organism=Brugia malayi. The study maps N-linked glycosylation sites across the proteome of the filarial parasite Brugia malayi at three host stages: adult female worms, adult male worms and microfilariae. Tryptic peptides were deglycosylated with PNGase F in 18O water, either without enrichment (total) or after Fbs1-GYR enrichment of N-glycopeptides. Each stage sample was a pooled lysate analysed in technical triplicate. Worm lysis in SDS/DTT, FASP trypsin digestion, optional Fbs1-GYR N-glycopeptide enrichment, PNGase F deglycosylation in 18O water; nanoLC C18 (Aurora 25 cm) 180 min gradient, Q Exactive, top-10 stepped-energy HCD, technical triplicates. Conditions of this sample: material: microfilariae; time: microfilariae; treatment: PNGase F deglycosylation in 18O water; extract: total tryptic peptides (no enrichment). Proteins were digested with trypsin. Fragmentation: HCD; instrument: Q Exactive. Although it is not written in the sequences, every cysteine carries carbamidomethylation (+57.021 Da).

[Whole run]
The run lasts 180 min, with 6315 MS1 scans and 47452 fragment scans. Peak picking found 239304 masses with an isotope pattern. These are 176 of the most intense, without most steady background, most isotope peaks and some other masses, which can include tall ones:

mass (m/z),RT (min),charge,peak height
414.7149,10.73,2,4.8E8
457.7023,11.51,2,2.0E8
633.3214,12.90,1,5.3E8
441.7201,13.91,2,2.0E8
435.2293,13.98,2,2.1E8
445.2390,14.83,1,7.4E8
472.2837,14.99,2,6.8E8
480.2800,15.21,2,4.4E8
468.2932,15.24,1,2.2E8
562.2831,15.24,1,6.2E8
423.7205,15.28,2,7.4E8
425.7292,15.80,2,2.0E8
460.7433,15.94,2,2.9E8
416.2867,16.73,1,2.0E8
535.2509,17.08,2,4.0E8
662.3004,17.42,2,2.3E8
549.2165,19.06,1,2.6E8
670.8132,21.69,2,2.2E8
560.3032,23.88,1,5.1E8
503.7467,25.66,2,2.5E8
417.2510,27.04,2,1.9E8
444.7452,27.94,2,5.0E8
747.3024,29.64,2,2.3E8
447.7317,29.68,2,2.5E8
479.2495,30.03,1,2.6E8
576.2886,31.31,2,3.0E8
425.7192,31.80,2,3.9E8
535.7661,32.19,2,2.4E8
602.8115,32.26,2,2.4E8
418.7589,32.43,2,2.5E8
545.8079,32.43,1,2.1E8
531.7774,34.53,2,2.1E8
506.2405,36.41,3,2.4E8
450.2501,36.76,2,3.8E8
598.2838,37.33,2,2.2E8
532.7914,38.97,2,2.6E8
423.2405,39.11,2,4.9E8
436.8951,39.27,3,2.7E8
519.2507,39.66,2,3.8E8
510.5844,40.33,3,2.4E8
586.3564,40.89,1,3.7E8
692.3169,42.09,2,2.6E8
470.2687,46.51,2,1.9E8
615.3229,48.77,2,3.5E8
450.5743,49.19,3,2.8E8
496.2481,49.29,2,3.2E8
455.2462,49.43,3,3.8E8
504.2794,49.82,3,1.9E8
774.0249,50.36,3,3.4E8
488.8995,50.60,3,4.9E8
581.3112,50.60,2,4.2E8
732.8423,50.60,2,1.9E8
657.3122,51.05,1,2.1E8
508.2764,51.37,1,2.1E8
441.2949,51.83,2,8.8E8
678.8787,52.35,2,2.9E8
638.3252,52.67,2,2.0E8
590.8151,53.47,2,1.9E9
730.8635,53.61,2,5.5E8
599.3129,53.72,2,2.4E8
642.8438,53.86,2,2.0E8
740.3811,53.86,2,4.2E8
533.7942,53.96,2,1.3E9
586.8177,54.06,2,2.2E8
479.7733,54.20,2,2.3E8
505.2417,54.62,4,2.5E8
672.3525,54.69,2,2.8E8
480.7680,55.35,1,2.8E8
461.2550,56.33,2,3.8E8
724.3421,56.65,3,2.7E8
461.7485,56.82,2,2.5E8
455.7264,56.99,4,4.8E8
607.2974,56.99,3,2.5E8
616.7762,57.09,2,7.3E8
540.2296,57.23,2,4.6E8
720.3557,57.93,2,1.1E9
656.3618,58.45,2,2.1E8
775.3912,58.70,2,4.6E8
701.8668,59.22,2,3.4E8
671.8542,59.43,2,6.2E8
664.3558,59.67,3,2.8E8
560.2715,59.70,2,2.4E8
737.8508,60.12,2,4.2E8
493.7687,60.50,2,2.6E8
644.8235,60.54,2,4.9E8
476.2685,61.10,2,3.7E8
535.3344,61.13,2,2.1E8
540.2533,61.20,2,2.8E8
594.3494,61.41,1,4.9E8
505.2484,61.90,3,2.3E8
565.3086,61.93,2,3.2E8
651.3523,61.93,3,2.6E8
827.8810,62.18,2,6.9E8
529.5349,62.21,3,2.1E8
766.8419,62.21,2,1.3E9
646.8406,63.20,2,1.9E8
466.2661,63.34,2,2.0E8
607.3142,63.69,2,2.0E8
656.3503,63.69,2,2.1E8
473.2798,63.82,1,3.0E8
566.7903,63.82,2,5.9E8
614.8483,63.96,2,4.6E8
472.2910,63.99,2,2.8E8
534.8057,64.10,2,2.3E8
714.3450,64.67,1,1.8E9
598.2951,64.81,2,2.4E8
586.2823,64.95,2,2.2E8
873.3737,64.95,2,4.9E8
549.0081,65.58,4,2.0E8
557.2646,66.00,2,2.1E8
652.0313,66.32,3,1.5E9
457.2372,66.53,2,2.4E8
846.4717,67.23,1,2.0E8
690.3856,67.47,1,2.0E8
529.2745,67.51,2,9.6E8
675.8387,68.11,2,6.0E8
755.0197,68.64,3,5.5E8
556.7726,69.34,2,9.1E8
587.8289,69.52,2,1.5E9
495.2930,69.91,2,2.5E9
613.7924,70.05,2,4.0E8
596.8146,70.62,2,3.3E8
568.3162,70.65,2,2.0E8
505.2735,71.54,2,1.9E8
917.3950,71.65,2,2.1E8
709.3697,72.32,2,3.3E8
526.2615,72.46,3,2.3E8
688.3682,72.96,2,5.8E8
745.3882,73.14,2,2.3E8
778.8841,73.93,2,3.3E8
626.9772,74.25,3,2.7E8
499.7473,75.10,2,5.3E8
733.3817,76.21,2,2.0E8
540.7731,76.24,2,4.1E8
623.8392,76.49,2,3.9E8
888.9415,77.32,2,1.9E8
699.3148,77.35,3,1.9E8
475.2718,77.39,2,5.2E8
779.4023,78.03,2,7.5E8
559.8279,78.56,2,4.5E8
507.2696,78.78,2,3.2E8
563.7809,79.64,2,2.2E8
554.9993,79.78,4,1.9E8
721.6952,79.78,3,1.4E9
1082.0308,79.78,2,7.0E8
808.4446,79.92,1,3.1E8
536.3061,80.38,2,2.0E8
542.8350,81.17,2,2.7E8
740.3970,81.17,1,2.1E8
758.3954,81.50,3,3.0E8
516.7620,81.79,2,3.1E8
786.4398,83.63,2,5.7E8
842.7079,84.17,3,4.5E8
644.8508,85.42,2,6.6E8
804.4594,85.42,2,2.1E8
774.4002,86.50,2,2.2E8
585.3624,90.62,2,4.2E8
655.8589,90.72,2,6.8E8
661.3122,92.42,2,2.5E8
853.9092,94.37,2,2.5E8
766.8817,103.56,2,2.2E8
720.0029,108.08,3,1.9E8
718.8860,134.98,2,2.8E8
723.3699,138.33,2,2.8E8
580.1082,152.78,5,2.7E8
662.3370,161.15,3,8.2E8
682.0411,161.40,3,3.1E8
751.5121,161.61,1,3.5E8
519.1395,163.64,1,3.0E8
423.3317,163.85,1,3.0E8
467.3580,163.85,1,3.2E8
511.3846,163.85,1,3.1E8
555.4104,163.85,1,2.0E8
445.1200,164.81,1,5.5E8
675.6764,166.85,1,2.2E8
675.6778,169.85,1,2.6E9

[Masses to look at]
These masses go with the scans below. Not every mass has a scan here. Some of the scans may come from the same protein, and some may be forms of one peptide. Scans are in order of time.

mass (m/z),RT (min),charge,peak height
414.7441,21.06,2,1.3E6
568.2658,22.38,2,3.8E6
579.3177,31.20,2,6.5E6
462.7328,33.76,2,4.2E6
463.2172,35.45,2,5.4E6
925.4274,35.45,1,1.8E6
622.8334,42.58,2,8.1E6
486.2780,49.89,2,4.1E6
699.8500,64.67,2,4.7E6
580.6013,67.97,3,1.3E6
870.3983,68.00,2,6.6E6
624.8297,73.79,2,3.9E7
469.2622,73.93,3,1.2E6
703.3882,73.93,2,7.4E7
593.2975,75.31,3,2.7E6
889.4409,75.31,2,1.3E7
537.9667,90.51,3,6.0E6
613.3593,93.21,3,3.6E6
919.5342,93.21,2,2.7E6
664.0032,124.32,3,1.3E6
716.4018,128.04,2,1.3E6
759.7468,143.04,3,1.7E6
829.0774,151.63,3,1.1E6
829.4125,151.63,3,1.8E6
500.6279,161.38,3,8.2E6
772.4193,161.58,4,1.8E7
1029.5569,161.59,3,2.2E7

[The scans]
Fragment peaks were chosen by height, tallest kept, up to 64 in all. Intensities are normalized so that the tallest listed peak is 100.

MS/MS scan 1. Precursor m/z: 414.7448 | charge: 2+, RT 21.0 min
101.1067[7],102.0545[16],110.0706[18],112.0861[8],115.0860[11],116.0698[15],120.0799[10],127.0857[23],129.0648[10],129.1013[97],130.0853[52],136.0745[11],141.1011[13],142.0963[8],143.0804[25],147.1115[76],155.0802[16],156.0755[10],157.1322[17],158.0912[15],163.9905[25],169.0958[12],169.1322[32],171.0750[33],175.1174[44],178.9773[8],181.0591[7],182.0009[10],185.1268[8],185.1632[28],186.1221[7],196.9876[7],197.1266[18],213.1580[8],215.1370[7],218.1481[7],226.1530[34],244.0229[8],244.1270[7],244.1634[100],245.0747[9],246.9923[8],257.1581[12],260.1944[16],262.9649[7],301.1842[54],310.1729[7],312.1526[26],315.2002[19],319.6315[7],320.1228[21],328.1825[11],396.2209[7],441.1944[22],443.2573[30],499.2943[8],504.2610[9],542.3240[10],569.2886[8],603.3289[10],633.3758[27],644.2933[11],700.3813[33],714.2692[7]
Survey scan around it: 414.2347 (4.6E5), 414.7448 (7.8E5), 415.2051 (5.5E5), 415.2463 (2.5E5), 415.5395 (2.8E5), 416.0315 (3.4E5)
Labelled peaks: y(1) (147.1115), y(2) (260.1944), y(4) (504.2610), y(5) (603.3289), y(6) (700.3813), b(2) (226.1530), b(5) (569.2886), y(1)-H2O (129.1013), y(1)-NH3 (130.0853), a(1) (101.1067), int PVD (312.1526), int PVDE (441.1944), imm(E) (102.0545)
Rank 1: KPVDELK (0.95)

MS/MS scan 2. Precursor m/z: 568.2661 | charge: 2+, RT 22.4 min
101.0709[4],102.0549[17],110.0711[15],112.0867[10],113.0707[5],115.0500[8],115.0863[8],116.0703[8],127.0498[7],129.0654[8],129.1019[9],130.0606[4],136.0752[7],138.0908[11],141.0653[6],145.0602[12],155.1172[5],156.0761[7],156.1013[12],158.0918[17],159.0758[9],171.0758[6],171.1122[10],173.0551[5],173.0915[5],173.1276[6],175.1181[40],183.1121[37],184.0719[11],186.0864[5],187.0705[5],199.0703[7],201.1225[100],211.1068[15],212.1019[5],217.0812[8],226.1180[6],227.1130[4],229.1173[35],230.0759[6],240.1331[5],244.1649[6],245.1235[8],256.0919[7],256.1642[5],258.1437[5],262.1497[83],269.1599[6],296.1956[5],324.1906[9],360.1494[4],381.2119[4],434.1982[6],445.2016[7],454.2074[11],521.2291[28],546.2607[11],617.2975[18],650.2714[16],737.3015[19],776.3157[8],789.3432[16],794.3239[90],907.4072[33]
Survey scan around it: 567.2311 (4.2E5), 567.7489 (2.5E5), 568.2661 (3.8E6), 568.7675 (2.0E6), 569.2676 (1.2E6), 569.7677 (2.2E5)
Labelled peaks: y(1) (175.1181), y(2) (262.1497), y(4) (434.1982), y(5) (521.2291), y(6) (650.2714), y(7) (737.3015), y(8) (794.3239), y(9) (907.4072), y(9)++ (454.2074), b(2) (229.1173), y(1)-NH3 (158.0918), y(2)-NH3 (245.1235), y(3)-NH3 (360.1494), y(8)-H2O (776.3157), y(9)-H2O++ (445.2016), b(2)-H2O (211.1068), b(3)-H2O (324.1906), b(4)-H2O (381.2119), a(1) (102.0549), a(2) (201.1225), int GS-H2O (127.0498), int GS (145.0602), int IG (171.1122), int GD (173.0551), int SE-H2O (199.0703), int SE (217.0812), int IGS-H2O (240.1331), int IGS (258.1437), imm(R-NH3) (112.0867)
Rank 1: EVIGSESGDSR (0.99)

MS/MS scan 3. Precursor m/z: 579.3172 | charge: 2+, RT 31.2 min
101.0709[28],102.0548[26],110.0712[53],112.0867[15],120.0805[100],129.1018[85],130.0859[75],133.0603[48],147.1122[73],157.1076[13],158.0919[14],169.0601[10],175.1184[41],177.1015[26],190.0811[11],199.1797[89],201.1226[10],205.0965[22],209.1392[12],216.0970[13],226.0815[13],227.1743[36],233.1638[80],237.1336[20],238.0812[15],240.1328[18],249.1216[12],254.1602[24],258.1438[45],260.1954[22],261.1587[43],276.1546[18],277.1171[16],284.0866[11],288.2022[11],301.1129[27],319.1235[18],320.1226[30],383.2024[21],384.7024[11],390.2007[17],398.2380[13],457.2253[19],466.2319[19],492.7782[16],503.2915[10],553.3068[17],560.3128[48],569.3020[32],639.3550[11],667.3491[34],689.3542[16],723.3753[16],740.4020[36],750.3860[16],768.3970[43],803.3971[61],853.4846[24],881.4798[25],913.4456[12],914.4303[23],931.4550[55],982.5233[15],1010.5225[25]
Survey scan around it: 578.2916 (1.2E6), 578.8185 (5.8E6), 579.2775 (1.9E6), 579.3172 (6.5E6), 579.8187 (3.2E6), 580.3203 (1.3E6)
Labelled peaks: y(1) (175.1184), y(2) (288.2022), y(4) (503.2915), y(5) (560.3128), y(6) (689.3542), y(7) (803.3971), y(8) (931.4550), y(8)++ (466.2319), b(2) (227.1743), y(1)-H2O (157.1076), y(1)-NH3 (158.0919), y(8)-H2O (913.4456), y(8)-NH3 (914.4303), y(8)-H2O++ (457.2253), a(2) (199.1797), int NEG (301.1129), imm(Q) (101.0709), imm(E) (102.0548), imm(R-NH3) (112.0867)
Rank 1: IIQNEGSQLR (0.99)

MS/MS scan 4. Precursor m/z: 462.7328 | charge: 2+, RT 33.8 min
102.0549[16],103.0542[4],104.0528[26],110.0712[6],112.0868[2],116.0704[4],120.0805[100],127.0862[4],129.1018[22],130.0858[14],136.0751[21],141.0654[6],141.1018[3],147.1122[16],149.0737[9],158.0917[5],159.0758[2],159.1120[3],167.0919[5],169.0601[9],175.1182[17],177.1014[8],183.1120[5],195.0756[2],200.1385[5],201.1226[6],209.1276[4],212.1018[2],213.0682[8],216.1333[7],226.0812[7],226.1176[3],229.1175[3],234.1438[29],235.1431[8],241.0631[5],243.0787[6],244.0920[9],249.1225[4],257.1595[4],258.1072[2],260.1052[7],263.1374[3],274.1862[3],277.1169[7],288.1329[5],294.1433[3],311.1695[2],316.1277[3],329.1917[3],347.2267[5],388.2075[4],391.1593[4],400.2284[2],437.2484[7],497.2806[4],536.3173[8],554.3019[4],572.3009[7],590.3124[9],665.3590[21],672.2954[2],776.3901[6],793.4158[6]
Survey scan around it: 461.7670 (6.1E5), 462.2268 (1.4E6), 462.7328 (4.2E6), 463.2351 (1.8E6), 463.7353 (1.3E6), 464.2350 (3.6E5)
Labelled peaks: y(1) (175.1182), y(2) (274.1862), y(3) (437.2484), y(4) (536.3173), y(5) (665.3590), y(6) (793.4158), b(2) (260.1052), y(1)-NH3 (158.0917), y(2)-NH3 (257.1595), y(6)-NH3 (776.3901), y(6)-H2O++ (388.2075), b(2)-NH3 (243.0787), imm(E) (102.0549), imm(M) (104.0528), imm(R-NH3) (112.0868), imm(Y) (136.0751)
Rank 1: MQEVYVR (0.99)

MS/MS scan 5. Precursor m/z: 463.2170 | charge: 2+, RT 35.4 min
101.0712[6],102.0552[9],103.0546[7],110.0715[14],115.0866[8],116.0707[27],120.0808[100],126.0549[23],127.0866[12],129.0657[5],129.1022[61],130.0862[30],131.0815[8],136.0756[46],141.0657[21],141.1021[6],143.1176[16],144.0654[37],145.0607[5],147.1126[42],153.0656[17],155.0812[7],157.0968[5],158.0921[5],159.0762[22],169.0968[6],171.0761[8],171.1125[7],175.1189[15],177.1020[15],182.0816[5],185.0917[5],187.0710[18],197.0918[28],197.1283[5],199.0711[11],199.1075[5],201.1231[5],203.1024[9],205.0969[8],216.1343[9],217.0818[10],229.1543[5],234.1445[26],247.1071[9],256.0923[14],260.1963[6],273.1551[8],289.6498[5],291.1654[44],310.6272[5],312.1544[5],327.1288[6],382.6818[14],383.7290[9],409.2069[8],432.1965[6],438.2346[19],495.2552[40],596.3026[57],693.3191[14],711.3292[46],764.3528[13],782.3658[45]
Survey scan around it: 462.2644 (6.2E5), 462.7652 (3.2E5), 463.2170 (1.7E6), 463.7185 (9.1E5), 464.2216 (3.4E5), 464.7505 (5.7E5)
Labelled peaks: y(1) (147.1126), y(2) (234.1445), y(3) (291.1654), y(4) (438.2346), y(5) (495.2552), y(6) (596.3026), y(7) (711.3292), y(8) (782.3658), b(1) (144.0654), y(1)-H2O (129.1022), y(1)-NH3 (130.0862), y(2)-H2O (216.1343), y(3)-H2O (273.1551), y(6)-H2O++ (289.6498), y(7)-H2O (693.3191), y(8)-H2O (764.3528), y(8)-H2O++ (382.6818), b(2)-H2O (197.0918), a(1) (116.0707), int TG-CO (131.0815), int TG-H2O (141.0657), int GS (145.0607), int TG (159.0762), int GF-CO (177.1020), int AD (187.0710), int DT-H2O (199.0711), int GF (205.0969), int DT (217.0818), imm(F) (120.0808)
Rank 1: (ac)-TADTGFGSK (0.99)

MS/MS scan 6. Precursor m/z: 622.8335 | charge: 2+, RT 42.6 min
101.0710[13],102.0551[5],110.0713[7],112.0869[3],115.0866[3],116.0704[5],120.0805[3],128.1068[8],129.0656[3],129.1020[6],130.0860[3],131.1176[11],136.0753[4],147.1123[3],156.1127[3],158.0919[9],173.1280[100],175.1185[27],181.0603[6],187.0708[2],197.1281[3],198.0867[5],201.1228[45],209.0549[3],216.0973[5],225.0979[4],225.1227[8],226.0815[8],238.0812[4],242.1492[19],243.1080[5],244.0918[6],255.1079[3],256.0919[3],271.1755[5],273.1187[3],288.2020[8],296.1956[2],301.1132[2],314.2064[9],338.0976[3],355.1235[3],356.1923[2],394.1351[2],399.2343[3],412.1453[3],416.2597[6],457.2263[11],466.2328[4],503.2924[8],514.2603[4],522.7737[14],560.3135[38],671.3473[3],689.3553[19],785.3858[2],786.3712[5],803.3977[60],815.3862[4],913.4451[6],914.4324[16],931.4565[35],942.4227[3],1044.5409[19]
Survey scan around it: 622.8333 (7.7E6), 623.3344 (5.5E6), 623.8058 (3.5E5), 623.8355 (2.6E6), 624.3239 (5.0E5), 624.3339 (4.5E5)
Relative to scan 3, the neutral mass is about 87.03 Da heavier. The peaks in common include scan 3's y(1), y(2), y(4), y(5), y(6), y(7), y(8) and y(8)++. Shifted by that mass: that scan's b(2) to 314.2064 (b(3) here).
Labelled peaks: y(1) (175.1185), y(2) (288.2020), y(3) (416.2597), y(4) (503.2924), y(5) (560.3135), y(6) (689.3553), y(7) (803.3977), y(8) (931.4565), y(8)++ (466.2328), y(9) (1044.5409), y(9)++ (522.7737), b(2) (201.1228), b(3) (314.2064), y(1)-NH3 (158.0919), y(2)-NH3 (271.1755), y(3)-NH3 (399.2343), y(6)-H2O (671.3473), y(7)-H2O (785.3858), y(7)-NH3 (786.3712), y(8)-H2O (913.4451), y(8)-NH3 (914.4324), y(8)-H2O++ (457.2263), y(9)-NH3++ (514.2603), b(3)-H2O (296.1956), a(2) (173.1280), int EG (187.0708), int SQ-H2O (198.0867), int SQ (216.0973), int NE-H2O (226.0815), int IQ (242.1492), int QN (243.1080), int NE (244.0918), int GSQ-H2O (255.1079), int GSQ (273.1187), int NEG (301.1132), int IQN (356.1923), imm(Q) (101.0710), imm(E) (102.0551), imm(R-NH3) (112.0869)
Rank 1: SIIQNEGSQLR (0.99)

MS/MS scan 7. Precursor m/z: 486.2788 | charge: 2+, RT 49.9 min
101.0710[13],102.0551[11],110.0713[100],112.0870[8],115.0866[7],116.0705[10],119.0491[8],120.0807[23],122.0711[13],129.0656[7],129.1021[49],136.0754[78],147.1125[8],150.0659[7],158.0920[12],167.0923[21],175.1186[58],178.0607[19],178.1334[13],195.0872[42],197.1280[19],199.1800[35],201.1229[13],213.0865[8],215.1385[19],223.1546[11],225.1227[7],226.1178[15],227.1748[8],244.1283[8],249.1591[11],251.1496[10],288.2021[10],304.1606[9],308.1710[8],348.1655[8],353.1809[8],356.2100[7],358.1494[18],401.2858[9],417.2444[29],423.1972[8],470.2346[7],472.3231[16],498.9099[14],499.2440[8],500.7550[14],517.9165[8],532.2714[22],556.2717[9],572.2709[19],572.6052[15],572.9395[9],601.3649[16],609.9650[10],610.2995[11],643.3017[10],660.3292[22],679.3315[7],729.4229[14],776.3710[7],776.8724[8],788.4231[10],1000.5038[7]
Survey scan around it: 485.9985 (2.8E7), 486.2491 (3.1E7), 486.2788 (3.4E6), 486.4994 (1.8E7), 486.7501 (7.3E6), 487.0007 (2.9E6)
Labelled peaks: y(1) (175.1186), y(2) (288.2021), y(3) (401.2858), y(4) (472.3231), y(5) (601.3649), y(6) (729.4229), y(1)-NH3 (158.0920), y(6)-H2O++ (356.2100), b(2)-H2O (225.1227), b(3)-H2O (353.1809), a(1) (102.0551), a(2) (215.1385), imm(Q) (101.0710), imm(R-NH3) (112.0870)
Rank 1: ELQEALLR (0.98)
Probable co-eluting peptide: ILYGHLDEPDKQDIER, charge 4, m/z 486.00; its peaks: b(2) (227.1748), y(2) (304.1606), y(3) (417.2444), y(4) (532.2714), y(5) (660.3292), y(6) (788.4231), y(8) (1000.5038)

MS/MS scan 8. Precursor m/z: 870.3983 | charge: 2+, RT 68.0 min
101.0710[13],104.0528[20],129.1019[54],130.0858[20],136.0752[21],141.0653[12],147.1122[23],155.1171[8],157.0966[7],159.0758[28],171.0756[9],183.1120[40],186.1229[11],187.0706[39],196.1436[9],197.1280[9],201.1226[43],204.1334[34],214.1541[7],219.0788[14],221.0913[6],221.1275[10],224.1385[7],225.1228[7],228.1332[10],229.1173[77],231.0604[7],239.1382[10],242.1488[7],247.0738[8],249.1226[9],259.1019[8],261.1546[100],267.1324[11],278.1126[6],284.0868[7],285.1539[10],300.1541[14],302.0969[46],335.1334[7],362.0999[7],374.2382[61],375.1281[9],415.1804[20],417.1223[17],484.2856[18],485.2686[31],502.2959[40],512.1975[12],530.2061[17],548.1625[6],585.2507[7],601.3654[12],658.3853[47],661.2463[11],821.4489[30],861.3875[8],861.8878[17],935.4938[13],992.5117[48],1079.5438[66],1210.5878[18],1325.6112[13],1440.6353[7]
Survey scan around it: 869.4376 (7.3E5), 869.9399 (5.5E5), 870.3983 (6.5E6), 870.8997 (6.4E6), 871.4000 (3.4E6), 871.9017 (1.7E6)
Labelled peaks: y(1) (147.1122), y(2) (204.1334), y(3) (261.1546), y(4) (374.2382), y(5) (502.2959), y(6) (601.3654), y(7) (658.3853), y(8) (821.4489), y(9) (935.4938), y(10) (992.5117), y(11) (1079.5438), y(12) (1210.5878), y(13) (1325.6112), y(14) (1440.6353), b(2) (229.1173), b(3) (300.1541), b(4) (415.1804), b(5) (530.2061), b(6) (661.2463), y(1)-H2O (129.1019), y(1)-NH3 (130.0858), y(2)-H2O (186.1229), y(5)-NH3 (485.2686), b(5)-H2O (512.1975), a(2) (201.1226), precursor-H2O++ (861.3875), precursor-NH3++ (861.8878), int GV (157.0966), int DA-CO (159.0758), int DA (187.0706), int QL-CO (214.1541), int MS (219.0788), int YG (221.0913), int VQ (228.1332), int DD (231.0604), int QL (242.1488), int DM (247.0738), int SGN (259.1019), int NY (278.1126), int GVQ (285.1539), int DAD (302.0969), int GNY (335.1334), int DDM (362.0999), int DADD (417.1223), imm(Q) (101.0710), imm(M) (104.0528), imm(Y) (136.0752)
Rank 1: LDADDMSGNYGVQLGGK (0.99)

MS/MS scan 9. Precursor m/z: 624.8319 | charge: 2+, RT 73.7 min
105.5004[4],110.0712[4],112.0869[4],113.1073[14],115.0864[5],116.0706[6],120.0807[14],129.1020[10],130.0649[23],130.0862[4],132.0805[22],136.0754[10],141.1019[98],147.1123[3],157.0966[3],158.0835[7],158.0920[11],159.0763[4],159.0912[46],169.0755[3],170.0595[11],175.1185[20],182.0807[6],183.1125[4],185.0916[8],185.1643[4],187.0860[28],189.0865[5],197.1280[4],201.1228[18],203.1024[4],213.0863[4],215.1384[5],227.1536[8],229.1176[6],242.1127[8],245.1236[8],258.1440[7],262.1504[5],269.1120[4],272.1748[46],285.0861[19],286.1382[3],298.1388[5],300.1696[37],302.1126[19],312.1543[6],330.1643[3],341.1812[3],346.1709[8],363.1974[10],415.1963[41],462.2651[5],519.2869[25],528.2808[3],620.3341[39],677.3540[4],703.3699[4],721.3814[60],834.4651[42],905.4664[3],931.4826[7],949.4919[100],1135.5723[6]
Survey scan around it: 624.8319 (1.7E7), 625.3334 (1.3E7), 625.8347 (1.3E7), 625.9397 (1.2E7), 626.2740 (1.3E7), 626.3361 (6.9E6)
Labelled peaks: y(1) (175.1185), y(2) (262.1504), y(3) (363.1974), y(4) (462.2651), y(5) (519.2869), y(6) (620.3341), y(7) (721.3814), y(8) (834.4651), y(9) (949.4919), y(10) (1135.5723), b(2) (300.1696), b(3) (415.1963), b(4) (528.2808), y(1)-NH3 (158.0920), y(2)-NH3 (245.1236), y(3)-NH3 (346.1709), y(7)-H2O (703.3699), y(9)-H2O (931.4826), a(2) (272.1748), int GV-CO (129.1020), int GV (157.0966), int TG (159.0763), int VT-H2O (183.1125), int TT-H2O (185.0916), int TS (189.0865), int LT-H2O (197.1280), int VT (201.1228), int TT (203.1024), int LT (215.1384), int DL (229.1176), int TGV (258.1440), int WD (302.1126), int DLT-H2O (312.1543), int DLT (330.1643), imm(R-NH3) (112.0869), imm(W) (159.0912)
Rank 1: LWDLTTGVTSR (0.99)

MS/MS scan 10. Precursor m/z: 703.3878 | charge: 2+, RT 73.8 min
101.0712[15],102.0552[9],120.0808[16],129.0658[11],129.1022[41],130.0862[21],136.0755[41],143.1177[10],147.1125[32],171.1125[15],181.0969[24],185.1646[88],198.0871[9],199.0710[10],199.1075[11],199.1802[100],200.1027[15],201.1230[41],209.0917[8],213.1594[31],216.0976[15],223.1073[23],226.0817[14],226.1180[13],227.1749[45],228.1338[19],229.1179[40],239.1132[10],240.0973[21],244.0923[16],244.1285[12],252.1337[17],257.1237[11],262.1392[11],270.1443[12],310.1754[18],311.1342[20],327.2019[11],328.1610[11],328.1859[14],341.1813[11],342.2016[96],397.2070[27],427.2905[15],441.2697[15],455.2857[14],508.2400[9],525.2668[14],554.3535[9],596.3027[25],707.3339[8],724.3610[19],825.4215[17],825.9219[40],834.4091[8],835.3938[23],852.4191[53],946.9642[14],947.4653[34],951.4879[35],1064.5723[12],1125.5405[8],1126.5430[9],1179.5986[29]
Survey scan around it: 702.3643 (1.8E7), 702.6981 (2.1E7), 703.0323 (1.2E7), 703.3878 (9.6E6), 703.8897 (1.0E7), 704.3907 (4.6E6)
Labelled peaks: y(1) (147.1125), y(2) (310.1754), y(3) (397.2070), y(4) (525.2668), y(5) (596.3027), y(6) (724.3610), y(7) (852.4191), y(8) (951.4879), y(9) (1064.5723), y(10) (1179.5986), b(2) (227.1749), b(3) (342.2016), b(4) (455.2857), b(5) (554.3535), y(1)-H2O (129.1022), y(1)-NH3 (130.0862), y(4)-NH3 (508.2400), y(6)-NH3 (707.3339), y(7)-H2O (834.4091), y(7)-NH3 (835.3938), a(2) (199.1802), a(4) (427.2905), int LV-CO (185.1646), int QS-H2O (198.0871), int QA (200.1027), int LD-CO (201.1230), int LV (213.1594), int QS (216.0976), int VQ (228.1338), int LD (229.1179), int QQ (257.1237), int QQA (328.1610), int DLV (328.1859), int LDLV (441.2697), imm(Q) (101.0712), imm(Y) (136.0755)
Rank 1: LLDLVQQAQSYK (0.99)

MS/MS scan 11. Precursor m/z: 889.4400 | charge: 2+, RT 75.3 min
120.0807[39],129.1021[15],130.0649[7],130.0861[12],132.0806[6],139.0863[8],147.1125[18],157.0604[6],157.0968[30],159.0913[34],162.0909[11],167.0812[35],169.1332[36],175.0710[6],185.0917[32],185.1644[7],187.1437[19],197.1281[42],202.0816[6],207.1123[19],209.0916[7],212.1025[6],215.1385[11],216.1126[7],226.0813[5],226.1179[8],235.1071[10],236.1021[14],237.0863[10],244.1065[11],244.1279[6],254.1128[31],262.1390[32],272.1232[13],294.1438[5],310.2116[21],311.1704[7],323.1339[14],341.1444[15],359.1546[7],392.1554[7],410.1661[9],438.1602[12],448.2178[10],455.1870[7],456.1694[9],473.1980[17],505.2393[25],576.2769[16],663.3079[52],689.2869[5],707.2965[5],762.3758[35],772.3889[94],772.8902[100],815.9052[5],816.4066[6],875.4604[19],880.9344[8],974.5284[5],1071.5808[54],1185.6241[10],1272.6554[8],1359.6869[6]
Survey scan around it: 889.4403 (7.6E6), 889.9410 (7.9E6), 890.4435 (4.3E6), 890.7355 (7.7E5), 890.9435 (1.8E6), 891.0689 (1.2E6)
Labelled peaks: y(1) (147.1125), y(2) (262.1390), y(3) (448.2178), y(4) (505.2393), y(5) (576.2769), y(6) (663.3079), y(7) (762.3758), y(8) (875.4604), y(9) (974.5284), y(10) (1071.5808), y(11) (1185.6241), y(12) (1272.6554), y(13) (1359.6869), y(15)++ (772.3889), y(16)++ (815.9052), b(2) (235.1071), b(7) (707.2965), y(1)-H2O (129.1021), y(1)-NH3 (130.0861), y(2)-H2O (244.1279), b(7)-H2O (689.2869), a(2) (207.1123), precursor-NH3++ (880.9344), int SS-H2O (157.0604), int SP-CO (157.0968), int SP-H2O (167.0812), int PV-CO (169.1332), int SS (175.0710), int SP (185.0917), int PV (197.1281), int SN (202.0816), int NP (212.1025), int GW-CO (216.1126), int GW (244.1065), int SPS-H2O (254.1128), int SPS (272.1232), int PVI (310.2116), int NPV (311.1704), int SPSS (359.1546), int PSSSN (473.1980), imm(F) (120.0807), imm(W) (159.0913), y(15)++ M+1 (772.8902), y(16)++ M+1 (816.4066)
Rank 1: FSPSSSNPVIVSAGWDK (0.99)

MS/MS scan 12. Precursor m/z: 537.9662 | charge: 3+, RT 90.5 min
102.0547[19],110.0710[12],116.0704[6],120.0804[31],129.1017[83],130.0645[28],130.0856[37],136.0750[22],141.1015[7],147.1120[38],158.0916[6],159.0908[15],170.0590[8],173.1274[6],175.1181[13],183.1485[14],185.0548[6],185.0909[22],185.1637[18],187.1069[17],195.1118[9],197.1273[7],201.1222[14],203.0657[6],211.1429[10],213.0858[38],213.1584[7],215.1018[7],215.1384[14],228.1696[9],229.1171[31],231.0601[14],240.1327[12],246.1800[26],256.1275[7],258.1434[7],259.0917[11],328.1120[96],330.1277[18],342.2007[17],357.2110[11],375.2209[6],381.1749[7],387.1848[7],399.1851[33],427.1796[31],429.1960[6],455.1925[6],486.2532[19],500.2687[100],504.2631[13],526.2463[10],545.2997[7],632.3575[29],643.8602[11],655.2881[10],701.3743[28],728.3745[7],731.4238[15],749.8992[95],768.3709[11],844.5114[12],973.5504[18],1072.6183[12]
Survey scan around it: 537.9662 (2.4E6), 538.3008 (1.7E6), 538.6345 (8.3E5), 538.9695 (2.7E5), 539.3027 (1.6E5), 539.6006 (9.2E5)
Labelled peaks: y(1) (147.1120), y(2) (246.1800), y(3) (375.2209), y(4) (504.2631), y(5) (632.3575), y(6) (731.4238), y(7) (844.5114), y(8) (973.5504), y(9) (1072.6183), y(11)++ (643.8602), y(12)++ (701.3743), y(13)++ (749.8992), y(13)+++ (500.2687), b(2) (211.1429), b(7) (768.3709), y(1)-H2O (129.1017), y(1)-NH3 (130.0856), y(2)-H2O (228.1696), y(3)-H2O (357.2110), y(4)-H2O (486.2532), a(2) (183.1485), int PDD (328.1120), int DDV (330.1277), int VEL (342.2007), int KEE (387.1848), int PDDV (427.1796), int DDVV (429.1960), int PDDVV (526.2463), int PDDVVE (655.2881), imm(E) (102.0547)
Rank 1: IPDDVVELVKEEVK (0.99)

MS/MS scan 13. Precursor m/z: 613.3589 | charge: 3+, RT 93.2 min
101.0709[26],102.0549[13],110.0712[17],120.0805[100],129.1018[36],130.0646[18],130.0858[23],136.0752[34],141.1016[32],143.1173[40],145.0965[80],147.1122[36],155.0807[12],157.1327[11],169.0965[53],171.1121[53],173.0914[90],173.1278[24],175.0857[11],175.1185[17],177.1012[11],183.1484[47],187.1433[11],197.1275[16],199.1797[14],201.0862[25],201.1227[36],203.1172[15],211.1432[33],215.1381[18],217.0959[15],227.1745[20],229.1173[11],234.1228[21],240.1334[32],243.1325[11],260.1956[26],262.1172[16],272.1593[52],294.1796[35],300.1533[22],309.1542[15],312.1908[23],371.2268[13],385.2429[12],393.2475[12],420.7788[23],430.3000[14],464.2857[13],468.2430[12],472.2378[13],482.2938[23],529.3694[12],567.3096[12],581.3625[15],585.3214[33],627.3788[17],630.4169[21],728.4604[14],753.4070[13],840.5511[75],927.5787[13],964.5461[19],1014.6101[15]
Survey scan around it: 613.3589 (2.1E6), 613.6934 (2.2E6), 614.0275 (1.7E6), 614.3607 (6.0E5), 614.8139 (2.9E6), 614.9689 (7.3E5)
Labelled peaks: y(1) (147.1122), y(2) (260.1956), y(4) (430.3000), y(5) (529.3694), y(6) (630.4169), y(8) (840.5511), y(8)++ (420.7788), y(9) (927.5787), y(10) (1014.6101), y(13)++ (627.3788), b(2) (173.0914), b(3) (272.1593), b(5) (472.2378), b(6) (585.3214), b(8) (753.4070), y(1)-H2O (129.1018), y(1)-NH3 (130.0858), b(2)-H2O (155.0807), b(6)-H2O (567.3096), a(2) (145.0965), int PAA (240.1334), int PLT-H2O (294.1796), int VAE (300.1533), int PLT (312.1908), int TVAV (371.2268), int LTVA (385.2429), int PLTVA (482.2938), int PLTVAV (581.3625), imm(E) (102.0549)
Rank 1: TAVAELPAASSPLTVAVIK (0.99)

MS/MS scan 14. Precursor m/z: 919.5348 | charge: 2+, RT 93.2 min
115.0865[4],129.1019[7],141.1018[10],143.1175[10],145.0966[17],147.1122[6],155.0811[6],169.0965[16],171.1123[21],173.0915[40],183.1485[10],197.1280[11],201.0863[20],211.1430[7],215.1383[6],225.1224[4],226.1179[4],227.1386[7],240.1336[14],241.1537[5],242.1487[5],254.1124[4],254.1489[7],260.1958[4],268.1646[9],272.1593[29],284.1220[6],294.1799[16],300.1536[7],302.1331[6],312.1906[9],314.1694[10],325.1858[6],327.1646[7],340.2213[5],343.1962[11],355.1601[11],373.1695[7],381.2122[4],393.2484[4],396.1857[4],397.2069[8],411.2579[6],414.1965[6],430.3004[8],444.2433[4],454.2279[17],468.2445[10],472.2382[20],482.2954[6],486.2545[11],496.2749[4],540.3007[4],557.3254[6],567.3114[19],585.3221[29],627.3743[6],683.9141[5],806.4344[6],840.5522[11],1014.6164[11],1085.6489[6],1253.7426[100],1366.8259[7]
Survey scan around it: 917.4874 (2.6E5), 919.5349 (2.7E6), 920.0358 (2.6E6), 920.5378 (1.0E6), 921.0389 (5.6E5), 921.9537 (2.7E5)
The same neutral mass as scan 13, in a different charge state and at about the same time. The peaks in common include scan 13's b(5), b(6), y(1), y(2), y(4), y(8), y(10) and y(13)++.
Labelled peaks: y(1) (147.1122), y(2) (260.1958), y(4) (430.3004), y(8) (840.5522), y(10) (1014.6164), y(11) (1085.6489), y(13) (1253.7426), y(13)++ (627.3743), y(14) (1366.8259), y(14)++ (683.9141), b(2) (173.0915), b(3) (272.1593), b(4) (343.1962), b(5) (472.2382), b(6) (585.3221), y(1)-H2O (129.1019), b(2)-H2O (155.0811), b(3)-H2O (254.1489), b(4)-H2O (325.1858), b(5)-H2O (454.2279), b(6)-H2O (567.3114), b(9)-H2O (806.4344), a(2) (145.0966), a(5) (444.2433), a(6) (557.3254), int PA-CO (141.1018), int AV-CO (143.1175), int PA (169.0965), int AV (171.1123), int LP-CO (183.1485), int LT-H2O (197.1280), int AE (201.0863), int LP (211.1430), int LT (215.1383), int PAA (240.1336), int AVA (242.1487), int PLT-H2O (294.1799), int VAE (300.1536), int PLT (312.1906), int AEL (314.1694), int PAAS (327.1646), int PLTV (411.2579), int PAASS (414.1965), int PLTVA (482.2954)
Rank 1: TAVAELPAASSPLTVAVIK (0.99)

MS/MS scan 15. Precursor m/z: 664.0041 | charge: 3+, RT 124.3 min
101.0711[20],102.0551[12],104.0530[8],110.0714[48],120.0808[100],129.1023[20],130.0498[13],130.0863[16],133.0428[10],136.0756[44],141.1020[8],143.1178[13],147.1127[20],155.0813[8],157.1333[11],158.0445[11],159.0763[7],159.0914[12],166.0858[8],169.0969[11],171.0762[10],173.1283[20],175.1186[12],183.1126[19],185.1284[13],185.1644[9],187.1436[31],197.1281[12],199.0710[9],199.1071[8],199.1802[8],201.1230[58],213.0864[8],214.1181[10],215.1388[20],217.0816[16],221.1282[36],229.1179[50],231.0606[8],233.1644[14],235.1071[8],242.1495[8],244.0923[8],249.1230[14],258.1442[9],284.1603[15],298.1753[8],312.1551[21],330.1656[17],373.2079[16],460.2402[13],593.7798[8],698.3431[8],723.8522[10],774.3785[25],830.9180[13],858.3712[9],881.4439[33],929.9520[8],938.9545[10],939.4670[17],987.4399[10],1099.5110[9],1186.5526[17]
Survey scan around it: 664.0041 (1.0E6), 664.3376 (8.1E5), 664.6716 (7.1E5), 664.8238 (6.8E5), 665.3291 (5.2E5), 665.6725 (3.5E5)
Labelled peaks: y(1) (147.1127), y(3) (373.2079), y(4) (460.2402), y(6) (698.3431), y(7) (858.3712), y(10) (1099.5110), y(11) (1186.5526), y(11)++ (593.7798), y(13)++ (723.8522), y(14)++ (774.3785), y(15)++ (830.9180), y(16)++ (881.4439), y(17)++ (938.9545), b(2) (229.1179), b(3) (330.1656), y(1)-H2O (129.1023), y(1)-NH3 (130.0863), y(2)-H2O (258.1442), y(17)-H2O++ (929.9520), b(3)-H2O (312.1551), a(2) (201.1230), int AL-CO (157.1333), int AL (185.1284), int TL-CO (187.1436), int TL-H2O (197.1281), int DT-H2O (199.0710), int TL (215.1388), int DT (217.0816), int TF-CO (221.1282), int GAL (242.1495), int TF (249.1230), imm(E) (102.0551), imm(H) (110.0714), imm(F) (120.0808), imm(C(cam)) (133.0428)
Rank 1: IDTLTFLSGALCTHSPEK (0.99)

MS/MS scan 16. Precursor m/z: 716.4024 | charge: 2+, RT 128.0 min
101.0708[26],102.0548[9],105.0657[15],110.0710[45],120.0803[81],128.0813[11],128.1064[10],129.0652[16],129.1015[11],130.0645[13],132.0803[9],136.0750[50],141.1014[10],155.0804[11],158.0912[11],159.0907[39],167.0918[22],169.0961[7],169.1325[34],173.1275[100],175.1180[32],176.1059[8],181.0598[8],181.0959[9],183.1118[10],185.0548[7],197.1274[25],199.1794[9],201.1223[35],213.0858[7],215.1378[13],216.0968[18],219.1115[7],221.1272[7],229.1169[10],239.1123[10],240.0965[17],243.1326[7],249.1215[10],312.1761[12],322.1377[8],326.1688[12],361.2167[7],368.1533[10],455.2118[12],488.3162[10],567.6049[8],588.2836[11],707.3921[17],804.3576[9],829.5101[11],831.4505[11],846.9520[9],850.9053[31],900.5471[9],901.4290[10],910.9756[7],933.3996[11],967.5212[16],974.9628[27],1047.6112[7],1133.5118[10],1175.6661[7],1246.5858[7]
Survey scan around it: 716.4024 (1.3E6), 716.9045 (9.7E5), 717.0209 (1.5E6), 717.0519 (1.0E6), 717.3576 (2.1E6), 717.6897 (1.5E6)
Labelled peaks: y(1) (175.1180), y(4) (488.3162), y(7) (829.5101), y(8) (900.5471), y(9) (1047.6112), y(10) (1175.6661), y(1)-NH3 (158.0912), b(2)-H2O (239.1123), b(2)-NH3 (240.0965), b(3)-NH3 (368.1533), a(1) (101.0708), precursor-H2O++ (707.3921), imm(F) (120.0803)
Rank 1: QQQFADLLSIIR (0.99)
Probable co-eluting peptide: TVFTPVEELSLETDFEHR, charge 3, m/z 717.02; its peaks: b(2) (201.1223), y(2) (312.1761), y(4) (588.2836), y(6) (804.3576), y(7) (933.3996), y(9) (1133.5118)

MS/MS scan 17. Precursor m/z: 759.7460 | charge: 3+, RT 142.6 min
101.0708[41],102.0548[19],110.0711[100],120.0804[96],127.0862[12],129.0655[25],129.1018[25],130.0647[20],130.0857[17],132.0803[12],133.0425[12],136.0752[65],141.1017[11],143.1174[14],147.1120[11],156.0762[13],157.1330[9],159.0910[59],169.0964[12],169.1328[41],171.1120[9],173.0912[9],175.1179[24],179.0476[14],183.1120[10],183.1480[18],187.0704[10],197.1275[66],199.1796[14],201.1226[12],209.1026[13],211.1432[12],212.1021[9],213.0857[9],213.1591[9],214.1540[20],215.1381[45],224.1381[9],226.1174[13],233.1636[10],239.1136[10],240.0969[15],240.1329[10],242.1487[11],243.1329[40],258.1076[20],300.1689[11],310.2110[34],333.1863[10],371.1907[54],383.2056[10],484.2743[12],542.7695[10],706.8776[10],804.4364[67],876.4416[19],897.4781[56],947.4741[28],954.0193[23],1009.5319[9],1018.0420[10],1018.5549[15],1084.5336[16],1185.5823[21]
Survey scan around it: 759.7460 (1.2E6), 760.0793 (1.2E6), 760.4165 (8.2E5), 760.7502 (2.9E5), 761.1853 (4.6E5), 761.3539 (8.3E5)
Labelled peaks: y(1) (175.1179), y(3) (333.1863), y(8) (876.4416), y(9) (947.4741), y(10) (1084.5336), y(10)++ (542.7695), y(11) (1185.5823), y(15)++ (804.4364), y(16)++ (897.4781), y(17)++ (954.0193), y(18)++ (1018.0420), b(2) (243.1329), b(3) (371.1907), b(4) (484.2743), y(18)-NH3++ (1009.5319), a(2) (215.1381), int PV-CO (169.1328), int AT (173.0912), int EG (187.0704), int PV (197.1275), int HA (209.1026), int VL (213.1591), int QI-CO (214.1540), int TH (239.1136), int EQ-H2O (240.0969), int QI (242.1487), int EQ (258.1076), int IW (300.1689), int PVL (310.2110), int WPV (383.2056), imm(Q) (101.0708), imm(E) (102.0548), imm(H) (110.0711), imm(W) (159.0910)
Rank 1: IEQIWPVLITHATAIEEGTR (0.99)

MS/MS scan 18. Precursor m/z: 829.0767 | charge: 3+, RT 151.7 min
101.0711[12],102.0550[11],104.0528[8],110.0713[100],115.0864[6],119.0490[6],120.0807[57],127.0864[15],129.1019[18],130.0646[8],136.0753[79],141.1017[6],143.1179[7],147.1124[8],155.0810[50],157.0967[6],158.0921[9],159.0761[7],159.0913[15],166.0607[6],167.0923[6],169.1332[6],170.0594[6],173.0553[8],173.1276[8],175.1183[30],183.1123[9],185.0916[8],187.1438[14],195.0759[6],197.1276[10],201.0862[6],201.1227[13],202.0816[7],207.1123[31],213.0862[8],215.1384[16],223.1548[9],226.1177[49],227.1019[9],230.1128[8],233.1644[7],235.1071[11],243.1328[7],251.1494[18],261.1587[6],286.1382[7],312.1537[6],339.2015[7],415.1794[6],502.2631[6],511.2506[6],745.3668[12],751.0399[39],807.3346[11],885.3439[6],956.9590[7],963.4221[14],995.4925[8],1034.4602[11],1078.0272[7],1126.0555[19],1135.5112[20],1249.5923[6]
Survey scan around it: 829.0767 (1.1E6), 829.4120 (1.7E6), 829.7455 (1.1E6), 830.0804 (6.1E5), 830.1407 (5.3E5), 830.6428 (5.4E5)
Labelled peaks: y(1) (175.1183), y(7) (807.3346), y(9) (963.4221), y(10) (1034.4602), y(11) (1135.5112), y(18)++ (956.9590), y(22)++ (1126.0555), y(22)+++ (751.0399), b(2) (235.1071), y(1)-NH3 (158.0921), a(2) (207.1123), int PGA (226.1177), int TAG (230.1128), int LGD (286.1382), int PGAL (339.2015), int LGDE (415.1794), int PGALGD (511.2506), imm(E) (102.0550), imm(M) (104.0528), imm(H) (110.0713), imm(Y) (136.0753)
Rank 1: AYPGALGDEILHLTAGVSNAMNDR (0.90)

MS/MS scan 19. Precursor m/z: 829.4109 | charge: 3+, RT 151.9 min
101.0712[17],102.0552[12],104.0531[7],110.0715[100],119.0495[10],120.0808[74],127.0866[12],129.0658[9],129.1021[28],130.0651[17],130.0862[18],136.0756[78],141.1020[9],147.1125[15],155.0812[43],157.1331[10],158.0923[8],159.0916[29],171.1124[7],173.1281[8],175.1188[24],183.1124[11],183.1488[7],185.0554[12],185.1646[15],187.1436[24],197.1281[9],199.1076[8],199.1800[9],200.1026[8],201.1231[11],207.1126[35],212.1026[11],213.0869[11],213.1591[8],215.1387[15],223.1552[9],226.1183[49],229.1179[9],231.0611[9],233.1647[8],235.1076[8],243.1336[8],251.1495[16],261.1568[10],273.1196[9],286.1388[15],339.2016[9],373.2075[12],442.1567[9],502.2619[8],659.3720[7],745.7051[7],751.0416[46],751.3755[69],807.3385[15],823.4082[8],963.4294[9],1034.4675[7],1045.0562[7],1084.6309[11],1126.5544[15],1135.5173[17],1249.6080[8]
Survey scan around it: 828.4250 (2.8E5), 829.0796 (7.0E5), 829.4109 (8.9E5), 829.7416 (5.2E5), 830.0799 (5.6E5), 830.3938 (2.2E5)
Labelled peaks: y(1) (175.1188), y(7) (807.3385), y(9) (963.4294), y(10) (1034.4675), y(11) (1135.5173), y(22)+++ (751.0416), b(2) (235.1076), y(1)-NH3 (158.0923), y(2)-NH3 (273.1196), a(2) (207.1126), int PGA (226.1183), int LGD (286.1388), int PGAL (339.2016), imm(E) (102.0552), imm(M) (104.0531), imm(H) (110.0715), imm(Y) (136.0756), y(22)+++ M+1 (751.3755)
Rank 1: AYPGALGDEILHLTAGVSNAMNDR as its M+1 isotope (0.85)

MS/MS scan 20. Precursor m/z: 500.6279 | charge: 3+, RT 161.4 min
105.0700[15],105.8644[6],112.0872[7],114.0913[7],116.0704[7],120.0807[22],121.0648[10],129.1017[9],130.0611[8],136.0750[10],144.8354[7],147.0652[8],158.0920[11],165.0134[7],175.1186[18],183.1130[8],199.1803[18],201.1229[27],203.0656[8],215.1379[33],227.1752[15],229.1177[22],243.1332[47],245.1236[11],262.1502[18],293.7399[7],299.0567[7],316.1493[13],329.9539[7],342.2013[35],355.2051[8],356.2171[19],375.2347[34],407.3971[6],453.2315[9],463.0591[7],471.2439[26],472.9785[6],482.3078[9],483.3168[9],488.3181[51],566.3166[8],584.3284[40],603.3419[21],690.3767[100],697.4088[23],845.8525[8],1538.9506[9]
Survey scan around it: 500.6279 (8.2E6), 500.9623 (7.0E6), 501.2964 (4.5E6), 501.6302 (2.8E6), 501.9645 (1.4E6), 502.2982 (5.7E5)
Labelled peaks: y(1) (175.1186), y(2) (262.1502), y(3) (375.2347), y(4) (488.3181), y(5) (603.3419), y(6) (690.3767), b(2) (243.1332), b(3) (356.2171), b(5) (584.3284), b(6) (697.4088), y(1)-NH3 (158.0920), y(2)-NH3 (245.1236), b(5)-H2O (566.3166), a(2) (215.1379), int IS-H2O (183.1130), int II-CO (199.1803), int IS (201.1229), int SD (203.0656), int II (227.1752), int ID (229.1177), int ISD (316.1493), int IID (342.2013), int EIID (471.2439), imm(R-NH3) (112.0872)
Rank 1: LEIIDIISDILSR (0.98)

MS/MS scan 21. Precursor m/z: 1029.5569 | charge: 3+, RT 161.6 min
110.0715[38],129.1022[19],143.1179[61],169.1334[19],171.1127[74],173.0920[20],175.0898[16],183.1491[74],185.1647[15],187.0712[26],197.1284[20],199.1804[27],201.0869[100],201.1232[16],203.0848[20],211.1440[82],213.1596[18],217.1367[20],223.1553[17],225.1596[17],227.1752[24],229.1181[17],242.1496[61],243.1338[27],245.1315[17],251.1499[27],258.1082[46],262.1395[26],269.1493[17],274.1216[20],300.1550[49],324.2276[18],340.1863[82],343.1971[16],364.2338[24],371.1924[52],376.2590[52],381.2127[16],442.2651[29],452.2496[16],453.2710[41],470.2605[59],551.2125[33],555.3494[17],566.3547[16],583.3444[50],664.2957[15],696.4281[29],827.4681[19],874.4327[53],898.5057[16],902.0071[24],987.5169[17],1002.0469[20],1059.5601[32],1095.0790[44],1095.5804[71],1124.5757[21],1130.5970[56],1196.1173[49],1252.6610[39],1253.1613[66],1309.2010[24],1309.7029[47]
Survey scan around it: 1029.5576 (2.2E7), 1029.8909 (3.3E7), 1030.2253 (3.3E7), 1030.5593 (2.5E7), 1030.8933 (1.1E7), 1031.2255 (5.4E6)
Labelled peaks: y(2) (262.1395), y(4) (551.2125), y(5) (664.2957), y(7) (874.4327), y(8) (987.5169), y(9) (1124.5757), y(15)++ (902.0071), y(17)++ (1002.0469), y(18)++ (1059.5601), y(19)++ (1095.0790), y(20)++ (1130.5970), y(21)++ (1196.1173), y(22)++ (1252.6610), y(23)++ (1309.2010), b(2) (171.1127), b(3) (242.1496), b(4) (371.1924), b(5) (470.2605), b(6) (583.3444), b(7) (696.4281), b(8) (827.4681), b(9) (898.5057), y(1)-H2O (129.1022), b(5)-H2O (452.2496), a(2) (143.1179), a(4) (343.1971), a(5) (442.2651), a(6) (555.3494), int AE-CO (173.0920), int MA-CO (175.0898), int PL-CO (183.1491), int VI-CO (185.1647), int AD (187.0712), int II-CO (199.1804), int AE (201.0869), int EV-CO (201.1232), int MA (203.0848), int PL (211.1440), int VI (213.1596), int IM-CO (217.1367), int LH-CO (223.1553), int II (227.1752), int EV (229.1181), int LE (243.1338), int IM (245.1315), int LH (251.1499), int AAD (258.1082), int LC (274.1216), int AEV (300.1550), int LPL (324.2276), int EPL (340.1863), int ILH (364.2338), int PLEI (453.2710), int PLEII (566.3547), imm(H) (110.0715), y(19)++ M+1 (1095.5804), y(22)++ M+1 (1253.1613), y(23)++ M+1 (1309.7029)
Rank 1: GLAEVIIMAADAEPLEIILHLPLLCEDK (0.99)

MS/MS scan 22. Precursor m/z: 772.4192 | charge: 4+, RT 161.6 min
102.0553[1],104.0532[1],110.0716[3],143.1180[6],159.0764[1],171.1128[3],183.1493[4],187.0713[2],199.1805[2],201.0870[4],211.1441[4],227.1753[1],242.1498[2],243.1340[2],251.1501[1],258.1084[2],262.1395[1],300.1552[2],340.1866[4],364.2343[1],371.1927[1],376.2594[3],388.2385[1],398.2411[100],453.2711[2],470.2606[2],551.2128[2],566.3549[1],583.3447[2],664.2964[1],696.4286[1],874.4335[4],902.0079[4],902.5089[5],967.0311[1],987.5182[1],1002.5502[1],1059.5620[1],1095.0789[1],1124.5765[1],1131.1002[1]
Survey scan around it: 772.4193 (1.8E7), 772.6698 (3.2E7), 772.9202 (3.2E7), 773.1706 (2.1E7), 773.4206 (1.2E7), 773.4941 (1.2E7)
The same neutral mass as scan 21, at another charge and at about the same time. Recurring here: that scan's y(4), y(5), y(7), y(8), y(9), y(15)++, y(18)++ and y(19)++.
Labelled peaks: y(2) (262.1395), y(4) (551.2128), y(5) (664.2964), y(7) (874.4335), y(8) (987.5182), y(9) (1124.5765), y(15)++ (902.0079), y(18)++ (1059.5620), y(19)++ (1095.0789), b(2) (171.1128), b(3) (242.1498), b(4) (371.1927), b(5) (470.2606), b(6) (583.3447), b(7) (696.4286), a(2) (143.1180), int AAD (258.1084), int AEV (300.1552), int EPL (340.1866), int ILH (364.2343), int PLEI (453.2711), int PLEII (566.3549), imm(E) (102.0553), imm(M) (104.0532), imm(H) (110.0716), y(15)++ M+1 (902.5089)
Rank 1: GLAEVIIMAADAEPLEIILHLPLLCEDK (0.99)

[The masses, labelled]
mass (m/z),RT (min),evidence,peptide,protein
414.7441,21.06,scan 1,KPVDELK,bma-rack-1
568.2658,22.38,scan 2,EVIGSESGDSR,bma-cand-1
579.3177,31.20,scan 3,IIQNEGSQLR,"Bm14055, isoform a (A0A1P6BMC5)"
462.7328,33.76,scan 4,MQEVYVR,Bma-lsm-4
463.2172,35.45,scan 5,(ac)-TADTGFGSK,"Bm14055, isoform a (A0A1P6BMC5)"
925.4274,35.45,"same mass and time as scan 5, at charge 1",(ac)-TADTGFGSK,"Bm14055, isoform a (A0A1P6BMC5)"
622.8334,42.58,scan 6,SIIQNEGSQLR,"Bm14055, isoform a (A0A1P6BMC5)"
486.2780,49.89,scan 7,ELQEALLR,bma-cand-1
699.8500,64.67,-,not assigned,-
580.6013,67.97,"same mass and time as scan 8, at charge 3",LDADDMSGNYGVQLGGK,bma-rack-1
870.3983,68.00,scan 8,LDADDMSGNYGVQLGGK,bma-rack-1
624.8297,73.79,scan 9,LWDLTTGVTSR,bma-rack-1
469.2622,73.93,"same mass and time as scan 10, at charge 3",LLDLVQQAQSYK,"Bm14055, isoform a (A0A1P6BMC5)"
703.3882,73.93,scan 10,LLDLVQQAQSYK,"Bm14055, isoform a (A0A1P6BMC5)"
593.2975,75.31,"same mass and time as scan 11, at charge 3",FSPSSSNPVIVSAGWDK,bma-rack-1
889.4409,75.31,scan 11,FSPSSSNPVIVSAGWDK,bma-rack-1
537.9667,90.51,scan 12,IPDDVVELVKEEVK,Bma-lsm-4
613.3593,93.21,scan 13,TAVAELPAASSPLTVAVIK,bma-cand-1
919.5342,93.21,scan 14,TAVAELPAASSPLTVAVIK,bma-cand-1
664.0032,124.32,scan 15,IDTLTFLSGALCTHSPEK,bma-cand-1
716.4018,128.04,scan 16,QQQFADLLSIIR,bma-cand-1
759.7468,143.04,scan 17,IEQIWPVLITHATAIEEGTR,bma-cand-1
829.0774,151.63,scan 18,AYPGALGDEILHLTAGVSNAMNDR,bma-cand-1
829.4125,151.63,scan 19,AYPGALGDEILHLTAGVSNAMNDR as its M+1 isotope,bma-cand-1
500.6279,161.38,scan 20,LEIIDIISDILSR,bma-cand-1
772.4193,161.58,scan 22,GLAEVIIMAADAEPLEIILHLPLLCEDK,"Bm14055, isoform a (A0A1P6BMC5)"
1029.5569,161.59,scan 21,GLAEVIIMAADAEPLEIILHLPLLCEDK,"Bm14055, isoform a (A0A1P6BMC5)"

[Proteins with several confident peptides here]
- Scans 1, 8, 9 and 11: 4 peptides of Small ribosomal subunit protein RACK1 (bma-rack-1, A0A0K0IYK9). These scans cover residues 45-61, 96-106, 163-179 and 272-278 of its 325 residues.
- Scans 2, 7, 13, 14, 15, 16, 17, 18, 19 and 20: 8 peptides of Bm7212 (bma-cand-1, A0A0K0JRD2). These scans cover residues 109-127, 149-161, 172-179, 495-518, 526-543, 952-962, 971-990 and 1234-1245 of its 1273 residues.
- Scans 3, 5, 6, 10, 21 and 22: 5 peptides of Bm14055, isoform a (Bm14055, A0A1P6BMC5). These scans cover residues 2-10, 23-34, 50-77 and 104-114 of its 129 residues.
- Scans 4 and 12: 2 peptides of U6 snRNA-associated Sm-like protein LSm4 (Bma-lsm-4, A0A0H5S241). These scans cover residues 57-63 and 72-85 of its 132 residues.